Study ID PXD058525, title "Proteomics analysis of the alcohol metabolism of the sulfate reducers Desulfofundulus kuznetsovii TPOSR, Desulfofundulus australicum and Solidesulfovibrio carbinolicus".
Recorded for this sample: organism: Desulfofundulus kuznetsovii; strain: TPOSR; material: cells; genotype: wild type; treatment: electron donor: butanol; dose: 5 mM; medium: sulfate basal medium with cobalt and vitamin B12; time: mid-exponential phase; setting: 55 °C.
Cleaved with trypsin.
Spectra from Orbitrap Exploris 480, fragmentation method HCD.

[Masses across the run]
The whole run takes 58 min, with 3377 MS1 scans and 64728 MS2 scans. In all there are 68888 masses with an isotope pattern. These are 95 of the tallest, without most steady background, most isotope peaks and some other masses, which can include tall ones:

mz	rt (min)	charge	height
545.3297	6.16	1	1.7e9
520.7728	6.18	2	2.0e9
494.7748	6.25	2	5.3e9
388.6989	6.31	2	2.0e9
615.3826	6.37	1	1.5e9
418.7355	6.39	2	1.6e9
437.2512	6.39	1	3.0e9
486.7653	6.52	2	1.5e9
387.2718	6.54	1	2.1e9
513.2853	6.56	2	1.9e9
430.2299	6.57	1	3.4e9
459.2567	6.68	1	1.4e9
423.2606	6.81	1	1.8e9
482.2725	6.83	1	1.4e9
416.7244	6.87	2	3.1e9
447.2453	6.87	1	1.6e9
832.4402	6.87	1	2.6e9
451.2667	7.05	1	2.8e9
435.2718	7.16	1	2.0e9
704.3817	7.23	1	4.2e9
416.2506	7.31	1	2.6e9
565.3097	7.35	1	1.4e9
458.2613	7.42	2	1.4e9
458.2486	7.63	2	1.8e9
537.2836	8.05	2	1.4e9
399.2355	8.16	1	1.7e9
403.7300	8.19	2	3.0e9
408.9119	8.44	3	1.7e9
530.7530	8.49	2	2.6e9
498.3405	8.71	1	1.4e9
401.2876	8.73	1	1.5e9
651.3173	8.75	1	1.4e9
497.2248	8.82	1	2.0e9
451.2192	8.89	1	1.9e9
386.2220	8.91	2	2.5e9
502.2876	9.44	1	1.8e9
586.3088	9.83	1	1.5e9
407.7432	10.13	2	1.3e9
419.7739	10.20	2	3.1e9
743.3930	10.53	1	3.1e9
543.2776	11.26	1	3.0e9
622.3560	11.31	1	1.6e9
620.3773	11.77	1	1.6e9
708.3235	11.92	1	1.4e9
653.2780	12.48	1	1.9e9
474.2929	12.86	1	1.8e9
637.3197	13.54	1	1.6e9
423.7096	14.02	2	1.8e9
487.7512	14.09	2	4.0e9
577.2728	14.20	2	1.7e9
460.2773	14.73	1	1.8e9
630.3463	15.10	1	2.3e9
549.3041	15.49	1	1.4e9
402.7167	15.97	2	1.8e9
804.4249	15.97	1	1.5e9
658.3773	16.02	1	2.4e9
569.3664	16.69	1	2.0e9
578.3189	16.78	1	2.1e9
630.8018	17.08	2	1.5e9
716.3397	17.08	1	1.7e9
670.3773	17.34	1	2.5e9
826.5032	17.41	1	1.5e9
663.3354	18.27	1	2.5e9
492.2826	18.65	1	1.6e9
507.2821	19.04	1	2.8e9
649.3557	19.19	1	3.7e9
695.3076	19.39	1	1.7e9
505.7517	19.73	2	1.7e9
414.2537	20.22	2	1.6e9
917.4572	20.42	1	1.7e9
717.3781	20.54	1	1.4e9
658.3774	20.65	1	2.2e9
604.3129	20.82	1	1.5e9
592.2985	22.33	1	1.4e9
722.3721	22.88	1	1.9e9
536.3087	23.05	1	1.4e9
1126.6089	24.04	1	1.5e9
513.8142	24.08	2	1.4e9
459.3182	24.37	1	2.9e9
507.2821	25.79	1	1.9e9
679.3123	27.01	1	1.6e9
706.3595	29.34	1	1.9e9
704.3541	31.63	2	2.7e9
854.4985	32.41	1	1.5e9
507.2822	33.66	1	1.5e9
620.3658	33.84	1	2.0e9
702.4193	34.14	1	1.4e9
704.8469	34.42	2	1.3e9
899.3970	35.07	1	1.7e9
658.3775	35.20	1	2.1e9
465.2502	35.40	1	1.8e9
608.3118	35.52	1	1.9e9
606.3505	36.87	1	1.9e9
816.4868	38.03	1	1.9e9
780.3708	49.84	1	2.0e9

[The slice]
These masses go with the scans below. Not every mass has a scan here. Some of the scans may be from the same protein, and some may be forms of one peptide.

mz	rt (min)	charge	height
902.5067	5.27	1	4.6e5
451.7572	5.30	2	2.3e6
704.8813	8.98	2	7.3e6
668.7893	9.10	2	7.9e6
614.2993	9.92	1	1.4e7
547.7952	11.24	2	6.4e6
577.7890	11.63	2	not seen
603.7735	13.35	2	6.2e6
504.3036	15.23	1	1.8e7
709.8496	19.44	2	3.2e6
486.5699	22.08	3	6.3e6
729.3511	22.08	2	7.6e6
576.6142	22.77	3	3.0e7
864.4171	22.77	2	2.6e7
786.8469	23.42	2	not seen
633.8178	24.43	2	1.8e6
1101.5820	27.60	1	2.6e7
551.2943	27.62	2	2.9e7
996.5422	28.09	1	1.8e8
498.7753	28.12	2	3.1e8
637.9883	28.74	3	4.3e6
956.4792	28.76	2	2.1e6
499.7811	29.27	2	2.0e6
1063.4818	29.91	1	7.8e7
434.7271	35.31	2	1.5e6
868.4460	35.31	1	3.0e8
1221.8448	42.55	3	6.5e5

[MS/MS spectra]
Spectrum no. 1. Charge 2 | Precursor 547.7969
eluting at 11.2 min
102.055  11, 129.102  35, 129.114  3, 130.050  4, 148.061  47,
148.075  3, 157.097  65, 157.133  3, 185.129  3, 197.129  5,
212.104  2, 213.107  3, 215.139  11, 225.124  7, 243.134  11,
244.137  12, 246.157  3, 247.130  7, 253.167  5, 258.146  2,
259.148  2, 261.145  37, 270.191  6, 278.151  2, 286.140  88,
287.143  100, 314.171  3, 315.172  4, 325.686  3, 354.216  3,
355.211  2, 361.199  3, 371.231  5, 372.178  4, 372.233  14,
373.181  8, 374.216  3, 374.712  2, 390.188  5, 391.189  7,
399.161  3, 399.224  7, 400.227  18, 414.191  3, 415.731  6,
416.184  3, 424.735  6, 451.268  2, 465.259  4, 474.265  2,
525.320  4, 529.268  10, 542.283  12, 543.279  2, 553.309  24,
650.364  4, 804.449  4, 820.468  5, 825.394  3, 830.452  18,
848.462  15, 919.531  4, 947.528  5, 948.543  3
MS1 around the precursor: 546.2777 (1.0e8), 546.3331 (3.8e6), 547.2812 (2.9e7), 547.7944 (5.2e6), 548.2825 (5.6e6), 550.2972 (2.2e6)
Assignment: LRPGEPPTVE (confidence 99%)
Fragment assignments: imm. E = 102.055 | imm. R = 129.114 | y1-H2O = 130.050 | y1 = 148.061 | y2 = 247.130 | b2-NH3 = 253.167 | b2 = 270.191 | b6 2+ = 325.686 | b7 2+ = 374.216 | b8-H2O 2+ = 415.731 | b8 2+ = 424.735 | b9-H2O 2+ = 465.259 | b9 2+ = 474.265 | y5 = 542.283 | b5 = 553.309 | b6 = 650.364 | a8 = 820.468 | y8 = 825.394 | b8-H2O = 830.452 | b8 = 848.462 | a9 = 919.531 | b9 = 947.528

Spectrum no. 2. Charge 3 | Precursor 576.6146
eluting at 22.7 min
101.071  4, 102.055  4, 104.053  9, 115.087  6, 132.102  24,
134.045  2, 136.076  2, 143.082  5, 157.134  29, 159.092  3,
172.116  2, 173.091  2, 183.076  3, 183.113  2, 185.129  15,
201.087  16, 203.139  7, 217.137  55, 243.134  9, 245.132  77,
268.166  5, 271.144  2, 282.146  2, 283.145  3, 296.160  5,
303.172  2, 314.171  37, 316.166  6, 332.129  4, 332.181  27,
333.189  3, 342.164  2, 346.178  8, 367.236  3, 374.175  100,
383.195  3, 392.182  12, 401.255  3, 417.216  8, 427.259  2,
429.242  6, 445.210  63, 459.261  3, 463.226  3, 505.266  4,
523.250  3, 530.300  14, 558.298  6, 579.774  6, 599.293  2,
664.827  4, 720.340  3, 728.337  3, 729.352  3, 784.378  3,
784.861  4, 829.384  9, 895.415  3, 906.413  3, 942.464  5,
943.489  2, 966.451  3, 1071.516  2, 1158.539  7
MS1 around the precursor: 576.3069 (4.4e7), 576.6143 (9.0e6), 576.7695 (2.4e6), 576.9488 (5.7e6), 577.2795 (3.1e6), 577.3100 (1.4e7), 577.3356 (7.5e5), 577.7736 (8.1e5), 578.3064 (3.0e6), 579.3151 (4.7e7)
Assignment: AAQEGISELTEEHWK (confidence 90%)
Fragment assignments: imm. Q = 101.071 | imm. E = 102.055 | a2 = 115.087 | b2 = 143.082 | imm. W = 159.092 | b3 = 271.144 | y2-NH3 = 316.166 | y2 = 333.189 | y7-NH3 2+ = 463.226 | y9 2+ = 579.774 | y4 = 599.293 | y11 2+ = 664.827 | y12-H2O 2+ = 720.340 | y5 = 728.337 | y12 2+ = 729.352 | y13-H2O 2+ = 784.378 | y13-NH3 2+ = 784.861 | y6 = 829.384 | y7 = 942.464 | y8 = 1071.516 | y9 = 1158.539

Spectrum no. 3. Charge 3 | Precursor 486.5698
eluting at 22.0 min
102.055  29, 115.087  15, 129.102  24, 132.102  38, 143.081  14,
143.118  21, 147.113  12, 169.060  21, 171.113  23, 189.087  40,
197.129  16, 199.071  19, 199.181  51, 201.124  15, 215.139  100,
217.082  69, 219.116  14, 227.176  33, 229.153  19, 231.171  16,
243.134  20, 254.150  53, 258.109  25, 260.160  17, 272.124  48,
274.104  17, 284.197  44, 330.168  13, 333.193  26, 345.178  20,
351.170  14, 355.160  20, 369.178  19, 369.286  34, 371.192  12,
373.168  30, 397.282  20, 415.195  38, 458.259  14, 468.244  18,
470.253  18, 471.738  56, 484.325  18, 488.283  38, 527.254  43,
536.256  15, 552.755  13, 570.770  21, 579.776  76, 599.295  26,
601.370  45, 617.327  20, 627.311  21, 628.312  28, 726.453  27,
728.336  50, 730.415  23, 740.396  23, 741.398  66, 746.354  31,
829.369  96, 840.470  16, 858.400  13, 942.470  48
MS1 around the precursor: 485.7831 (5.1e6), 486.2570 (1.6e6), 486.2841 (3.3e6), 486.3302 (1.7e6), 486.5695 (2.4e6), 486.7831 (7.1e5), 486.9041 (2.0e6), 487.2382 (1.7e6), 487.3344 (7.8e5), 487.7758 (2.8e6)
Relative to scan 2, the neutral mass is about 270.13 Da lighter. Recurring here: scan 2's y2, y4, y5, y7 and y9 2+.
Assignment: EGISELTEEHWK (confidence 99%)
Fragment assignments: a1 = 102.055 | y1-H2O = 129.102 | y1 = 147.113 | b2-H2O = 169.060 | internal ISE = 330.168 | y2 = 333.193 | b4-H2O = 369.178 | y6 2+ = 415.195 | y3 = 470.253 | y7 2+ = 471.738 | y8-H2O 2+ = 527.254 | y8 2+ = 536.256 | y9-H2O 2+ = 570.770 | y9 2+ = 579.776 | y4 = 599.295 | y10-H2O 2+ = 627.311 | y5 = 728.336 | y7 = 942.470

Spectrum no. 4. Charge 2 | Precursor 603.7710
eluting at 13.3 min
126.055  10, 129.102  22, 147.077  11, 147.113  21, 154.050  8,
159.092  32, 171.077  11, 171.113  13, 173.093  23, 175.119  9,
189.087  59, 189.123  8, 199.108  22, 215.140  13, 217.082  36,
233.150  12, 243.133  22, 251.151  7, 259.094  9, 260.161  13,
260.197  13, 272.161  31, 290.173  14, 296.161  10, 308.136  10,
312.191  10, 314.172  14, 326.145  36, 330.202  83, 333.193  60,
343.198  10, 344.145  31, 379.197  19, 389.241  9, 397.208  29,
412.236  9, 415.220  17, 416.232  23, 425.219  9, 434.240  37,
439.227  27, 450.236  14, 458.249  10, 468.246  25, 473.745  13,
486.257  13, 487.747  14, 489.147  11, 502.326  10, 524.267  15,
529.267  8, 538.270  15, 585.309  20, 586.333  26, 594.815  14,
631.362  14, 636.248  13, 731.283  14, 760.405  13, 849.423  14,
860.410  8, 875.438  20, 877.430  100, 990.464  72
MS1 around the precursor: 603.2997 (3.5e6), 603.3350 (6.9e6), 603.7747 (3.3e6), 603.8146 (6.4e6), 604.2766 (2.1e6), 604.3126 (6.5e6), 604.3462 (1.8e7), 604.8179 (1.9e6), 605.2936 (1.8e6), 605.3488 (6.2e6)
Assignment: SEDDEEIEIK (confidence 99%)
Fragment assignments: y1-H2O = 129.102 | y1 = 147.113 | a2 = 189.087 | b2 = 217.082 | y2 = 260.197 | y3 = 389.241 | internal EDDE = 489.147 | y4 = 502.326 | y5 = 631.362 | y6 = 760.405 | y7 = 875.438 | y8 = 990.464

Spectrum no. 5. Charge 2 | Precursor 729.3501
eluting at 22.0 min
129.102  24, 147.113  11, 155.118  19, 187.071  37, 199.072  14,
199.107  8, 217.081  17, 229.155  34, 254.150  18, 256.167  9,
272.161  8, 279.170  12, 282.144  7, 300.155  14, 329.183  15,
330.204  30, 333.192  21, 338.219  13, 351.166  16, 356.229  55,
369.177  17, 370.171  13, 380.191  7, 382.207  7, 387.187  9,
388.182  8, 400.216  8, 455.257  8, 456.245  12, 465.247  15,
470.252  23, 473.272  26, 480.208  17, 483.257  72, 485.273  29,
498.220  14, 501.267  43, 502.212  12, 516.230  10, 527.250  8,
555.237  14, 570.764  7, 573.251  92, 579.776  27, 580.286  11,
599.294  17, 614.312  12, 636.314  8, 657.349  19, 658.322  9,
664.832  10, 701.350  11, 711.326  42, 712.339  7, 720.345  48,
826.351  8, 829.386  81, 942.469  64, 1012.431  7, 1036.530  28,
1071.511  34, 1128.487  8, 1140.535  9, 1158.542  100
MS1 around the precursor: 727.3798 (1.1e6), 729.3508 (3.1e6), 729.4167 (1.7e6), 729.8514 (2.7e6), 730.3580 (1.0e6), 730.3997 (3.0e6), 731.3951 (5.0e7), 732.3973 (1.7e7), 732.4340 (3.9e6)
The same neutral mass as scan 3, at another charge and at about the same time. The peaks in common include that scan's y1, y2, y3, y4, y7 and y9 2+.
Assignment: EGISELTEEHWK (confidence 99%)
Fragment assignments: y1-H2O = 129.102 | y1 = 147.113 | b2 = 187.071 | internal SE-H2O = 199.072 | internal SE = 217.081 | a3 = 272.161 | b3-H2O = 282.144 | b3 = 300.155 | y2 = 333.192 | b4-H2O = 369.177 | b4 = 387.187 | y3 = 470.252 | b5-H2O = 498.220 | b5 = 516.230 | y8-H2O 2+ = 527.250 | y9-H2O 2+ = 570.764 | y9 2+ = 579.776 | y4 = 599.294 | y10 2+ = 636.314 | y11 2+ = 664.832 | parent-H2O 2+ = 720.345 | y6 = 829.386 | y7 = 942.469 | y8 = 1071.511 | y9-H2O = 1140.535 | y9 = 1158.542

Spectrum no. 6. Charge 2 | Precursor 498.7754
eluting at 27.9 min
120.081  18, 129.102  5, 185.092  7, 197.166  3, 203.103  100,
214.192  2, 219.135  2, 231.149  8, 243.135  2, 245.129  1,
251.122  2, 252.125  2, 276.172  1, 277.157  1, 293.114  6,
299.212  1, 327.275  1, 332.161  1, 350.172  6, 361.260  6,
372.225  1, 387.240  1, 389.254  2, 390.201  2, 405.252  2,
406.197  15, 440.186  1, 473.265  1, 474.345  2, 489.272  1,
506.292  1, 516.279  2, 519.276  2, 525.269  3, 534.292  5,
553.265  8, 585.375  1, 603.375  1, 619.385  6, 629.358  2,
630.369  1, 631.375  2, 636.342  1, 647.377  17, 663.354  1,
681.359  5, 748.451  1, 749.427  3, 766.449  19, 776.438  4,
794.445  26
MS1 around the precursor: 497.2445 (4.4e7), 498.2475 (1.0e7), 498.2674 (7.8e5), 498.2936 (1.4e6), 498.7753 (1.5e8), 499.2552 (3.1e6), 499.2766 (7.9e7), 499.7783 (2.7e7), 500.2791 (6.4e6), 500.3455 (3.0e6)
Assignment: KIYELFPS (confidence 95%)
Fragment assignments: imm. F = 120.081 | y2-H2O = 185.092 | y2 = 203.103 | a2 = 214.192 | internal EL = 243.135 | internal FP = 245.129 | internal IY = 277.157 | internal YE = 293.114 | y3-H2O = 332.161 | y3 = 350.172 | b3-H2O = 387.240 | internal ELF = 390.201 | b3 = 405.252 | internal IYE = 406.197 | b4-H2O = 516.279 | b4 = 534.292 | internal YELF = 553.265 | a5 = 619.385 | b5 = 647.377 | a6 = 766.449 | b6-H2O = 776.438 | b6 = 794.445

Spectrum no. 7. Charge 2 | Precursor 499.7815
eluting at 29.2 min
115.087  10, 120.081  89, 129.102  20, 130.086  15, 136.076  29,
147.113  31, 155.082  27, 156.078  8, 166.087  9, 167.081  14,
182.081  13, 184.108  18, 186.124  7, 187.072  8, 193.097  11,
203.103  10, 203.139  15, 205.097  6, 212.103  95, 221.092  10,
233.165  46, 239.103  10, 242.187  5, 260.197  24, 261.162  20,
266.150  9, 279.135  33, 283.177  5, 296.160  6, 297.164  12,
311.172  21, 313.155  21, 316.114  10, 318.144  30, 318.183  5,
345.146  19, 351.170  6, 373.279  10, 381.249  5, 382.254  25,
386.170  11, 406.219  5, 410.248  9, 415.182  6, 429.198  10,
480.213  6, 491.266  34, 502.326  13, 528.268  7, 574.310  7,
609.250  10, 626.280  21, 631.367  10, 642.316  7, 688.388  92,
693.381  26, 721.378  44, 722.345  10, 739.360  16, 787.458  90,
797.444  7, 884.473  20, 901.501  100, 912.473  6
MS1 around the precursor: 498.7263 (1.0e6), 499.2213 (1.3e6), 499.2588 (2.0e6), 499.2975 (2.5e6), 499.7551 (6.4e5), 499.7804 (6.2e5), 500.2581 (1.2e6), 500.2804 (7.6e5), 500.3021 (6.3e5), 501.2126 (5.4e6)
Assignment: PNVGEEILK (confidence 99%)
Fragment assignments: y1-H2O = 129.102 | y1-NH3 = 130.086 | y1 = 147.113 | a2 = 184.108 | internal GE = 187.072 | b2 = 212.103 | y2-H2O = 242.187 | y2 = 260.197 | a3 = 283.177 | b3 = 311.172 | internal GEE = 316.114 | b4-NH3 = 351.170 | y3 = 373.279 | internal VGEE = 415.182 | internal GEEI = 429.198 | b5-NH3 = 480.213 | parent-NH3 2+ = 491.266 | y4 = 502.326 | b6-NH3 = 609.250 | b6 = 626.280 | y5 = 631.367 | y6 = 688.388 | b7 = 739.360 | y7 = 787.458 | y8-NH3 = 884.473 | y8 = 901.501

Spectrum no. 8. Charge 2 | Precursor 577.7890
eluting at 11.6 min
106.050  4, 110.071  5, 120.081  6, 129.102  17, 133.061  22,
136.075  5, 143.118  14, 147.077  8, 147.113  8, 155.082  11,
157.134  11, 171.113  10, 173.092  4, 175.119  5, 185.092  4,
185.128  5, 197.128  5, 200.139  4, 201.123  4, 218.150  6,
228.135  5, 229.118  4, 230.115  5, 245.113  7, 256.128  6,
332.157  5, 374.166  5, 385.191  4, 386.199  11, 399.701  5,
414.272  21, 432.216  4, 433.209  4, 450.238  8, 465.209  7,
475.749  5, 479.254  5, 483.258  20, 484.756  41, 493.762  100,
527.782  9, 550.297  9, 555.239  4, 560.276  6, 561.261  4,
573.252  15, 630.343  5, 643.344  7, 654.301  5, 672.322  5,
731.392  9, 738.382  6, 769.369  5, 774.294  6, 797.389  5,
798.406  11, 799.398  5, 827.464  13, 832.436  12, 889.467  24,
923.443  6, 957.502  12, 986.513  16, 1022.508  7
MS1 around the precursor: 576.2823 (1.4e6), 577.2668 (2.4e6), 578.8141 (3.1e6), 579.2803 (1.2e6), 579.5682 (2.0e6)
Assignment: EKGDELPPGVN (confidence 45%); or another sequence or form (confidence 55%)
Fragment assignments: y1 = 133.061 | b7 2+ = 385.191 | y4 = 386.199 | y5 = 483.258 | b6-H2O = 654.301 | b6 = 672.322 | b7 = 769.369 | b9 = 923.443 | b10 = 1022.508

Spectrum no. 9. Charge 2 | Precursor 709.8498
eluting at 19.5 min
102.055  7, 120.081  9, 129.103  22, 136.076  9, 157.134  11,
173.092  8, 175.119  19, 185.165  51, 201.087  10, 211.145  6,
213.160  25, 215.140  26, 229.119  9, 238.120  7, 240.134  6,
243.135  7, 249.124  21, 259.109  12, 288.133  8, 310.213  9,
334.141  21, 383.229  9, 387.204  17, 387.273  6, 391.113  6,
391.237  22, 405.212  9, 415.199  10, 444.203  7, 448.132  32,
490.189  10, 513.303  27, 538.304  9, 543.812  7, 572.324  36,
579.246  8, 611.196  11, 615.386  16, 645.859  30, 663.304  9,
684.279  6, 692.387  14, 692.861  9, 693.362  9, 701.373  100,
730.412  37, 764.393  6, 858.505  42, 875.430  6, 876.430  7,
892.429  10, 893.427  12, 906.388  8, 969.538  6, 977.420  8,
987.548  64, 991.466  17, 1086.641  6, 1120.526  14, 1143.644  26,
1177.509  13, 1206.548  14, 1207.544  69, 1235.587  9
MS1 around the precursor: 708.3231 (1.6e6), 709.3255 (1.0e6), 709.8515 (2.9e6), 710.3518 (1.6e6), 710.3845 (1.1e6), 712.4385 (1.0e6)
Assignment: VLSEDDEEIEIK (confidence 60%); or another sequence or form (confidence 40%)
Fragment assignments: imm. E = 102.055 | y1-H2O = 129.103 | a2 = 185.165 | b2 = 213.160 | y7 = 875.430 | y10 = 1206.548

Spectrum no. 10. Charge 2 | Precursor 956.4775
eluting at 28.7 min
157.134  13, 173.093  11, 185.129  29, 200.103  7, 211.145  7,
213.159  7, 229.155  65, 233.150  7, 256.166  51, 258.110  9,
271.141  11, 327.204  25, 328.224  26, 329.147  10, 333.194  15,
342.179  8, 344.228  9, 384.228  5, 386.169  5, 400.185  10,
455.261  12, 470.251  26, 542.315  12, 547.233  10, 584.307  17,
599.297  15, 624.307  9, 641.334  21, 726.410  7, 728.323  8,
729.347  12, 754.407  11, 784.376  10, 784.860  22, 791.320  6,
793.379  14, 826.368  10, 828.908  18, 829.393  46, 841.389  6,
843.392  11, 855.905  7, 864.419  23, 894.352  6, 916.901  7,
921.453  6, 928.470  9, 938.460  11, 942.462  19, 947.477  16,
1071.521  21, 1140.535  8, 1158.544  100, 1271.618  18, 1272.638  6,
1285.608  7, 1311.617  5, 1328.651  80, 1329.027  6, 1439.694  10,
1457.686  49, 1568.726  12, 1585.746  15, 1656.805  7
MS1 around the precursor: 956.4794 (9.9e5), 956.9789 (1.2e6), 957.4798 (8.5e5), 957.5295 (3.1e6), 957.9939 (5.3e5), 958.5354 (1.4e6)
Relative to scan 2, the neutral mass is about 184.12 Da heavier. Recurring here: scan 2's y2, y4, y5, y6, y7, y8, y9 and y12 2+. Shifted by that mass: that scan's b2 to 327.204 (b4 here), b3 to 455.261 (b5 here).
Assignment: ALAAQEGISELTEEHWK (confidence 99%)
Fragment assignments: a2 = 157.134 | b2 = 185.129 | internal AQ = 200.103 | b3 = 256.166 | internal QE = 258.110 | internal AAQ = 271.141 | b4 = 327.204 | internal AQE = 329.147 | y2 = 333.194 | internal LAAQ = 384.228 | internal AQEG = 386.169 | internal AAQE = 400.185 | b5 = 455.261 | y3 = 470.251 | b6 = 584.307 | y4 = 599.297 | b7-NH3 = 624.307 | b7 = 641.334 | y5 = 728.323 | y12 2+ = 729.347 | b8 = 754.407 | y13-H2O 2+ = 784.376 | y13-NH3 2+ = 784.860 | y13 2+ = 793.379 | y14 2+ = 828.908 | y6 = 829.393 | y15-NH3 2+ = 855.905 | y15 2+ = 864.419 | y7 = 942.462 | parent-H2O 2+ = 947.477 | y8 = 1071.521 | y9-H2O = 1140.535 | y9 = 1158.544 | y10 = 1271.618 | y11-NH3 = 1311.617 | y11 = 1328.651 | y12-H2O = 1439.694 | y12 = 1457.686 | y13-NH3 = 1568.726 | y13 = 1585.746 | y14 = 1656.805

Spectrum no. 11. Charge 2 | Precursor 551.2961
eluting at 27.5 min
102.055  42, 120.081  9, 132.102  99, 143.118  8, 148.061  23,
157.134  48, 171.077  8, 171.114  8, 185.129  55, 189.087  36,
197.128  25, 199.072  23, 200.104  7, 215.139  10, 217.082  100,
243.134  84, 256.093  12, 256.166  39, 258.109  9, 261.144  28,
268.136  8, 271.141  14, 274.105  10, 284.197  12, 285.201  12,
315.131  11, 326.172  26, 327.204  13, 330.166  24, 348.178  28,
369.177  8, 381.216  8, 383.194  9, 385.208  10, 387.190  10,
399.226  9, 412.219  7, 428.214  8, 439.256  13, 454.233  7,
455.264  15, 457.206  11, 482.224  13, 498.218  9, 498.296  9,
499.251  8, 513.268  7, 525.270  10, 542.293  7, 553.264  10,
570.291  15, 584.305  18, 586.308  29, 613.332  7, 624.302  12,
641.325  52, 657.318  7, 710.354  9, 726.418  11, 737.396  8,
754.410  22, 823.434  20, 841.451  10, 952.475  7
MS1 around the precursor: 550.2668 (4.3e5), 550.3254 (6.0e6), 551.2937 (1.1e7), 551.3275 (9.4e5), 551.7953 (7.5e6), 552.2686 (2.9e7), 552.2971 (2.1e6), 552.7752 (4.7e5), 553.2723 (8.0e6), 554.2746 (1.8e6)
Relative to scan 10, this peptide measures about 810.36 Da lighter. Shared peaks include that scan's b2, b3, b4, b5, b6, b7 and b8. Moved by the same mass: scan 10's y7 to 132.102 (y1 here), y9 to 348.178 (y3 here).
Assignment: ALAAQEGISEL (confidence 99%)
Fragment assignments: imm. E = 102.055 | y1 = 132.102 | internal GI-CO = 143.118 | a2 = 157.134 | internal GI = 171.114 | b2 = 185.129 | internal SE-CO = 189.087 | internal SE-H2O = 199.072 | internal AQ = 200.104 | internal SE = 217.082 | y2-H2O = 243.134 | b3 = 256.166 | internal QE = 258.109 | y2 = 261.144 | internal AAQ = 271.141 | internal QEG = 315.131 | b4 = 327.204 | y3-H2O = 330.166 | y3 = 348.178 | internal EGIS = 387.190 | internal QEGI = 428.214 | b5 = 455.264 | parent-H2O 2+ = 542.293 | b6 = 584.305 | a7 = 613.332 | b7-NH3 = 624.302 | b7 = 641.325 | a8 = 726.418 | b8 = 754.410 | b9-H2O = 823.434 | b9 = 841.451 | b10-H2O = 952.475

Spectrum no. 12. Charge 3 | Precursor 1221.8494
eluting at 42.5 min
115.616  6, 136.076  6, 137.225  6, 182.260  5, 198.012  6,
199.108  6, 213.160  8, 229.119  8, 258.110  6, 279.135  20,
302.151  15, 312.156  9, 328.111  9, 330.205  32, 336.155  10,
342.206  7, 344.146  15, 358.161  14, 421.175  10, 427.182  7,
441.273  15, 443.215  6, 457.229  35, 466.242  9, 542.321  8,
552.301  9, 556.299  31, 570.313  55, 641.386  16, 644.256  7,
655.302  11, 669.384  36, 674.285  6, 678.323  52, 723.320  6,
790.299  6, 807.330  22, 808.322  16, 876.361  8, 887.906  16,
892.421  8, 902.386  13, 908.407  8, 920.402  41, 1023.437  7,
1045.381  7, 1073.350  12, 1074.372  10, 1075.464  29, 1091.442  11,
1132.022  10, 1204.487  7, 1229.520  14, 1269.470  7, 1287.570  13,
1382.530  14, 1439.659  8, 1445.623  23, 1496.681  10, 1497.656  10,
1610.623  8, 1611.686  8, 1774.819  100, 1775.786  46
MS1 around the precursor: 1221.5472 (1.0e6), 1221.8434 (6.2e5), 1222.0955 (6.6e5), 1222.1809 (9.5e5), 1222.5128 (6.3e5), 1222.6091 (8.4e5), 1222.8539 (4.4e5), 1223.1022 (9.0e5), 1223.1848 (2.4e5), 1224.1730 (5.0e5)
Assignment: EEYEEEDYPVDLPDDVLDLDDEDTEPDRYQ as its M+3 isotope (confidence 90%)
Fragment assignments: imm. Y = 136.076 | y3 = 466.242 | y5 = 678.323 | y7 = 908.407 | y8 = 1023.437 | y18 2+ = 1075.464 | y22 2+ = 1287.570 | y11 = 1382.530 | y13 = 1610.623 | y27-NH3 2+ = 1611.686

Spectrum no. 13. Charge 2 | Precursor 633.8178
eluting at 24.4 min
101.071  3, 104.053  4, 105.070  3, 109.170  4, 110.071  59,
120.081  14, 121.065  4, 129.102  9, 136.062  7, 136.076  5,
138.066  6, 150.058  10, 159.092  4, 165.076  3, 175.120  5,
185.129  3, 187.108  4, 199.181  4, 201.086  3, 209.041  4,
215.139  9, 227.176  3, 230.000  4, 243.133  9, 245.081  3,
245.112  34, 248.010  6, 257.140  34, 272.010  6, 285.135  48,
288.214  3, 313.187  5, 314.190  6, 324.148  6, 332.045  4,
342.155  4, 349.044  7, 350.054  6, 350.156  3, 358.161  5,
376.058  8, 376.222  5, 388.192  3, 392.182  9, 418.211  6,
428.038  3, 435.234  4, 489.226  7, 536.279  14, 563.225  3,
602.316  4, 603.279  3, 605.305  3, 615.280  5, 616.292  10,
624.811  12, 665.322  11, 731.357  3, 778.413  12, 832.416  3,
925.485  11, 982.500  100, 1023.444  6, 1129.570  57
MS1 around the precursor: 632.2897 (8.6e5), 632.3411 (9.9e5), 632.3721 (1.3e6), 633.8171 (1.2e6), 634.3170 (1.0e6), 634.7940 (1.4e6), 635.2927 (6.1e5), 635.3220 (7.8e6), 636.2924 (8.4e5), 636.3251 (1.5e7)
Assignment: HFGFIETPYR (confidence 99%)
Fragment assignments: imm. H = 110.071 | imm. F = 120.081 | imm. Y = 136.076 | y1 = 175.120 | internal IE-CO = 215.139 | internal IE = 243.133 | a2 = 257.140 | b2 = 285.135 | b3-H2O = 324.148 | b3 = 342.155 | y3-NH3 = 418.211 | y3 = 435.234 | b4 = 489.226 | y4 = 536.279 | b5 = 602.316 | parent-H2O 2+ = 624.811 | y5 = 665.322 | b6 = 731.357 | y6 = 778.413 | y7 = 925.485 | y8 = 982.500 | y9 = 1129.570

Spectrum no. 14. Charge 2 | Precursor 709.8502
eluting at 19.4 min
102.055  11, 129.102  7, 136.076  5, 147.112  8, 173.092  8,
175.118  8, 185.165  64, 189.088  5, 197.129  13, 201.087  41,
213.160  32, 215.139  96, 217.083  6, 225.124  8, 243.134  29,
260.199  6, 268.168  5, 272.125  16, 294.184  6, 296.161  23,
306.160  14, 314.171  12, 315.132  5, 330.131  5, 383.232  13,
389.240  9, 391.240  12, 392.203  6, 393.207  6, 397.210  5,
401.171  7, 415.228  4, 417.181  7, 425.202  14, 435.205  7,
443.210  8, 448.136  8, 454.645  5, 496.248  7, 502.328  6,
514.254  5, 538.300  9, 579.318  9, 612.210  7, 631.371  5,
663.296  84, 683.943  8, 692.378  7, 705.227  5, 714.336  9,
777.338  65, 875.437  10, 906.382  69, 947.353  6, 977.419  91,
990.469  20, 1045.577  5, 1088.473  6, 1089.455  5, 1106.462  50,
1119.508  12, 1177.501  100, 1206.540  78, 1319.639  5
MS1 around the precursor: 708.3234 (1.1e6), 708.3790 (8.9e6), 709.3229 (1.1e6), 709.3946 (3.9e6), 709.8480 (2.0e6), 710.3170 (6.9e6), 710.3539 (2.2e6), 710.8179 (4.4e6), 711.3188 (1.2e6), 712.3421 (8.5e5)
Against scan 4, the neutral mass is about 212.16 Da heavier. The peaks in common include that scan's y1, y2, y3, y4, y5, y7 and y8.
Assignment: VLSEDDEEIEIK (confidence 99%)
Fragment assignments: imm. E = 102.055 | y1-H2O = 129.102 | y1 = 147.112 | a2 = 185.165 | b2 = 213.160 | y2 = 260.199 | y3 = 389.240 | y4 = 502.328 | y5 = 631.371 | y7 = 875.437 | y8 = 990.469 | y9 = 1119.508 | y10 = 1206.540 | y11 = 1319.639

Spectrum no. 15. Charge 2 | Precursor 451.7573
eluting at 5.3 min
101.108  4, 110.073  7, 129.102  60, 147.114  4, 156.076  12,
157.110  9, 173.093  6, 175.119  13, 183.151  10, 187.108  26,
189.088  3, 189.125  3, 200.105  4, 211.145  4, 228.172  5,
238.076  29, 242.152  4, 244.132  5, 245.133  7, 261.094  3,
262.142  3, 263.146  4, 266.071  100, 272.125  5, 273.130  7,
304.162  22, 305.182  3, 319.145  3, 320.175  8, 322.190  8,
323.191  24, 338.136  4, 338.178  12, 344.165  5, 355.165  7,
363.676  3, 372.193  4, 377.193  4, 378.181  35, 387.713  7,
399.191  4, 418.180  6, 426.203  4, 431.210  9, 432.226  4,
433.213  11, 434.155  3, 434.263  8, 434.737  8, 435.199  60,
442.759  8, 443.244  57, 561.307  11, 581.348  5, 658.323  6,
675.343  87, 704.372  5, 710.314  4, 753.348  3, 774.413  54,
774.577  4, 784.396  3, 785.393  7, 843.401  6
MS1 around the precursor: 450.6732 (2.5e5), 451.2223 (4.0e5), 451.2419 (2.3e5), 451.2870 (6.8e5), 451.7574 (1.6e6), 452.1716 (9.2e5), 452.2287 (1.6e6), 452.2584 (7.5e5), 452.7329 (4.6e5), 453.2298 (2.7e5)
Assignment: KVNKEER (confidence 95%)
Fragment assignments: a1 = 101.108 | y1-H2O = 157.110 | y1 = 175.119 | b2-NH3 = 211.145 | b2 = 228.172 | y2 = 304.162 | y5 2+ = 338.178 | internal NKE = 372.193 | y6 2+ = 387.713 | y3 = 433.213 | parent-H2O 2+ = 442.759 | parent-NH3 2+ = 443.244 | y4 = 561.307 | b5-H2O = 581.348 | y5-NH3 = 658.323 | y5 = 675.343 | y6 = 774.413

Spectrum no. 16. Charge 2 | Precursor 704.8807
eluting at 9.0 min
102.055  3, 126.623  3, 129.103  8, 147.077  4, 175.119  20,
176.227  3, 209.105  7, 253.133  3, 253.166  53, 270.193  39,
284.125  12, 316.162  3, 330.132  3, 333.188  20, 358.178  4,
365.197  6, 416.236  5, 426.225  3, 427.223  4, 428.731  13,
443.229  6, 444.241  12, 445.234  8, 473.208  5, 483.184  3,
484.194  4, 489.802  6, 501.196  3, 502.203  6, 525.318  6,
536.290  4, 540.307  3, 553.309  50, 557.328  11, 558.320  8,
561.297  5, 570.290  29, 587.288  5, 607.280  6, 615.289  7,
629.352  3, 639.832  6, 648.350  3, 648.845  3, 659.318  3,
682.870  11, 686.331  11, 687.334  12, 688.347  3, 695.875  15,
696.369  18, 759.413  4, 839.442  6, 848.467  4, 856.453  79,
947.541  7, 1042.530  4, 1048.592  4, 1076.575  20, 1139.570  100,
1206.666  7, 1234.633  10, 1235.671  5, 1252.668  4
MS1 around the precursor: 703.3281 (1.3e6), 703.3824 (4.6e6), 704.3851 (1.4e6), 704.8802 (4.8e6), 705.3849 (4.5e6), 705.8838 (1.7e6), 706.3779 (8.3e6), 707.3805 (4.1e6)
Compared with scan 1, the neutral mass is about 314.17 Da heavier. The peaks in common include that scan's b2, b5, b8 and b9. Shifted by that mass: that scan's y2 to 561.297 (y5 here), y5 to 856.453 (y8 here), y8 to 1139.570 (y11 here).
Assignment: LRPGEPPTVESAR (confidence 99%)
Fragment assignments: imm. E = 102.055 | y1 = 175.119 | b2-NH3 = 253.166 | b2 = 270.193 | internal PGE = 284.125 | y3-NH3 = 316.162 | y3 = 333.188 | y8 2+ = 428.731 | a5 = 525.318 | b5-NH3 = 536.290 | b5 = 553.309 | y5 = 561.297 | y11 2+ = 570.290 | y12-NH3 2+ = 639.832 | parent-H2O 2+ = 695.875 | parent-NH3 2+ = 696.369 | b8 = 848.467 | y8 = 856.453 | b9 = 947.541 | b10 = 1076.575 | y11 = 1139.570 | b12 = 1234.633

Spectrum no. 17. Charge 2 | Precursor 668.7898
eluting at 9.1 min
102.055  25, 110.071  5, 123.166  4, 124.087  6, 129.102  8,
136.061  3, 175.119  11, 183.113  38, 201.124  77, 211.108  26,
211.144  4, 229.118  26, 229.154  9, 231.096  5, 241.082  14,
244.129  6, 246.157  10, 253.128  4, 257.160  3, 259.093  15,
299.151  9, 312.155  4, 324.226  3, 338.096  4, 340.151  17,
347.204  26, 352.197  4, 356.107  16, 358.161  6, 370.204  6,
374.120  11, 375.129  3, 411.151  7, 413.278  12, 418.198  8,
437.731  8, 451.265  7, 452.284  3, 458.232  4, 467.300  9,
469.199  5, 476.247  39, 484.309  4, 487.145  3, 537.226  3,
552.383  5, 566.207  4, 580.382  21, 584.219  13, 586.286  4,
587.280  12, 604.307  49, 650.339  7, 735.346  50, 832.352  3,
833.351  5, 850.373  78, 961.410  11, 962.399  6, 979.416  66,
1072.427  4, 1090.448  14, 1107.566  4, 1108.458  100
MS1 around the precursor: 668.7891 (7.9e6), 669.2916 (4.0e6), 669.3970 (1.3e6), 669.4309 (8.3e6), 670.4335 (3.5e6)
Assignment: EVEEDMQETAR (confidence 99%)
Fragment assignments: a1 = 102.055 | y1 = 175.119 | a2 = 201.124 | b2-H2O = 211.108 | b2 = 229.118 | internal ET = 231.096 | internal EE-H2O = 241.082 | y2 = 246.157 | internal EE = 259.093 | b3-H2O = 340.151 | y3 = 347.204 | internal EED-H2O = 356.107 | b3 = 358.161 | internal EED = 374.120 | y4-H2O = 458.232 | y4 = 476.247 | b5-H2O = 584.219 | y5-NH3 = 587.280 | y5 = 604.307 | y6 = 735.346 | y7-NH3 = 833.351 | y7 = 850.373 | y8-H2O = 961.410 | y8 = 979.416 | y9-H2O = 1090.448 | y9 = 1108.458

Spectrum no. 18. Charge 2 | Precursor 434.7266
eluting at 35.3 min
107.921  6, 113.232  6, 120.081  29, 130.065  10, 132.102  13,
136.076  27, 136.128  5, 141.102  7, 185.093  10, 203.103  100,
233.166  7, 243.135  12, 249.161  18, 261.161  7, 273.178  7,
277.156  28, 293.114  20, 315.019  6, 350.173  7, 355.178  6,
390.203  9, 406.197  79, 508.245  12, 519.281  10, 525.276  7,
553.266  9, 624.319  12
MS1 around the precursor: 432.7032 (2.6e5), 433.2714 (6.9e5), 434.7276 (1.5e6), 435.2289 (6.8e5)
Compared with scan 6, this peptide measures about 128.10 Da lighter. The peaks in common include scan 6's y2 and y3. Shifted by that mass: scan 6's b3 to 277.156 (b2 here), b4 to 406.197 (b3 here), b5 to 519.281 (b4 here).
Assignment: IYELFPS (confidence 90%)
Fragment assignments: imm. F = 120.081 | imm. Y = 136.076 | y2-H2O = 185.093 | y2 = 203.103 | internal LF-CO = 233.166 | internal EL = 243.135 | a2 = 249.161 | internal LF = 261.161 | b2 = 277.156 | internal YE = 293.114 | y3 = 350.173 | internal ELF = 390.203 | b3 = 406.197 | b4 = 519.281 | internal YELF = 553.266

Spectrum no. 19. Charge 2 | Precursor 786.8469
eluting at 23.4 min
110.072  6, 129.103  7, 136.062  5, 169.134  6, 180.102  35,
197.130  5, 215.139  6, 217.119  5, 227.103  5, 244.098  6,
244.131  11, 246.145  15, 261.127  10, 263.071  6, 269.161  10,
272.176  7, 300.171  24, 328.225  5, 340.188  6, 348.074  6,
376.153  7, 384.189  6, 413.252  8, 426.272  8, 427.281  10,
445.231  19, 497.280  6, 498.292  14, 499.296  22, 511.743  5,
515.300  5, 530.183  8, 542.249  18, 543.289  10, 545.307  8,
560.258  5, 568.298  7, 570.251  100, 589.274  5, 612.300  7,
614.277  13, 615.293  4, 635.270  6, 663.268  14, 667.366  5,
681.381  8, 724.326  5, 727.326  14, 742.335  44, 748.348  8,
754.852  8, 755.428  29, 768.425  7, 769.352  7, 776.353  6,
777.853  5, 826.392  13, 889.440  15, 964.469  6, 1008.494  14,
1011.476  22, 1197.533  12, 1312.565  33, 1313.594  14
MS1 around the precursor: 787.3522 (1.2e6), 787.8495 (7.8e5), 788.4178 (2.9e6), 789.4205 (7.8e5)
Assignment: LM[Oxidation]DGEGQVDDIDHL (confidence 99%)
Fragment assignments: imm. H = 110.072 | b2-CH4SO = 197.130 | b2 = 261.127 | y2 = 269.161 | b3 = 376.153 | y3 = 384.189 | y5 = 612.300 | y6 = 727.326 | parent-CH4SO 2+ = 754.852 | y7 = 826.392 | y9 = 1011.476 | y11 = 1197.533 | y12 = 1312.565

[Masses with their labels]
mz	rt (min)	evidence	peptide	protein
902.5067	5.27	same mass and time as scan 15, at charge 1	KVNKEER	rpoB
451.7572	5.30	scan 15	KVNKEER	rpoB
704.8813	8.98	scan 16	LRPGEPPTVESAR	rpoB
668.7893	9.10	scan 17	EVEEDMQETAR	rpoB
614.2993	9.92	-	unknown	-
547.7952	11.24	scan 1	LRPGEPPTVE	rpoB
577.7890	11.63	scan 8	EKGDELPPGVN (only a guess)	rpoB, if the peptide is right
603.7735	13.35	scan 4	SEDDEEIEIK	rpoB
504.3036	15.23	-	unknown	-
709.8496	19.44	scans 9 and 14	VLSEDDEEIEIK	rpoB
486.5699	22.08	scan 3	EGISELTEEHWK	tRNA 2-thiouridine synthesizing protein E (A0A1M6DA88)
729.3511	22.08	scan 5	EGISELTEEHWK	tRNA 2-thiouridine synthesizing protein E (A0A1M6DA88)
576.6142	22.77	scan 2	AAQEGISELTEEHWK	tRNA 2-thiouridine synthesizing protein E (A0A1M6DA88)
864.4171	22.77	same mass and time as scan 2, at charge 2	AAQEGISELTEEHWK	tRNA 2-thiouridine synthesizing protein E (A0A1M6DA88)
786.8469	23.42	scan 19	LM[Oxidation]DGEGQVDDIDHL	rpoB
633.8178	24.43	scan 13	HFGFIETPYR	rpoB
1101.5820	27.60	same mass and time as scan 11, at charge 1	ALAAQEGISEL	tRNA 2-thiouridine synthesizing protein E (A0A1M6DA88)
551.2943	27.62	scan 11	ALAAQEGISEL	tRNA 2-thiouridine synthesizing protein E (A0A1M6DA88)
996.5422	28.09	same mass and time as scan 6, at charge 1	KIYELFPS	tRNA 2-thiouridine synthesizing protein E (A0A1M6DA88)
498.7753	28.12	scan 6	KIYELFPS	tRNA 2-thiouridine synthesizing protein E (A0A1M6DA88)
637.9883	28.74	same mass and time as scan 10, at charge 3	ALAAQEGISELTEEHWK	tRNA 2-thiouridine synthesizing protein E (A0A1M6DA88)
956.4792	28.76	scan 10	ALAAQEGISELTEEHWK	tRNA 2-thiouridine synthesizing protein E (A0A1M6DA88)
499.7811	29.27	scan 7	PNVGEEILK	rpoB
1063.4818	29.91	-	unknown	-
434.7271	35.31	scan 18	IYELFPS	tRNA 2-thiouridine synthesizing protein E (A0A1M6DA88)
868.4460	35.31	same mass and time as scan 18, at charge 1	IYELFPS	tRNA 2-thiouridine synthesizing protein E (A0A1M6DA88)
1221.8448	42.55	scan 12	EEYEEEDYPVDLPDDVLDLDDEDTEPDRYQ as its M+3 isotope	rpoB

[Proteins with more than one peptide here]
- Scans 1, 4, 7, 12, 13, 14, 15, 16, 17 and 19: 10 peptides of DNA-directed RNA polymerase subunit beta (rpoB, A0A1M6LZP6, Desulfofundulus thermosubterraneus). These scans cover residues 237-249, 327-340, 475-491, 742-750, 1072-1094 and 1122-1151 of its 1151 residues. Scans 8 and 9 may belong here too.
- Scans 2, 3, 5, 6, 10, 11 and 18: 6 peptides of tRNA 2-thiouridine synthesizing protein E (SAMN02745219_00880, A0A1M6DA88, Desulfofundulus thermosubterraneus). These scans cover residues 32-48 and 79-86 of its 105 residues.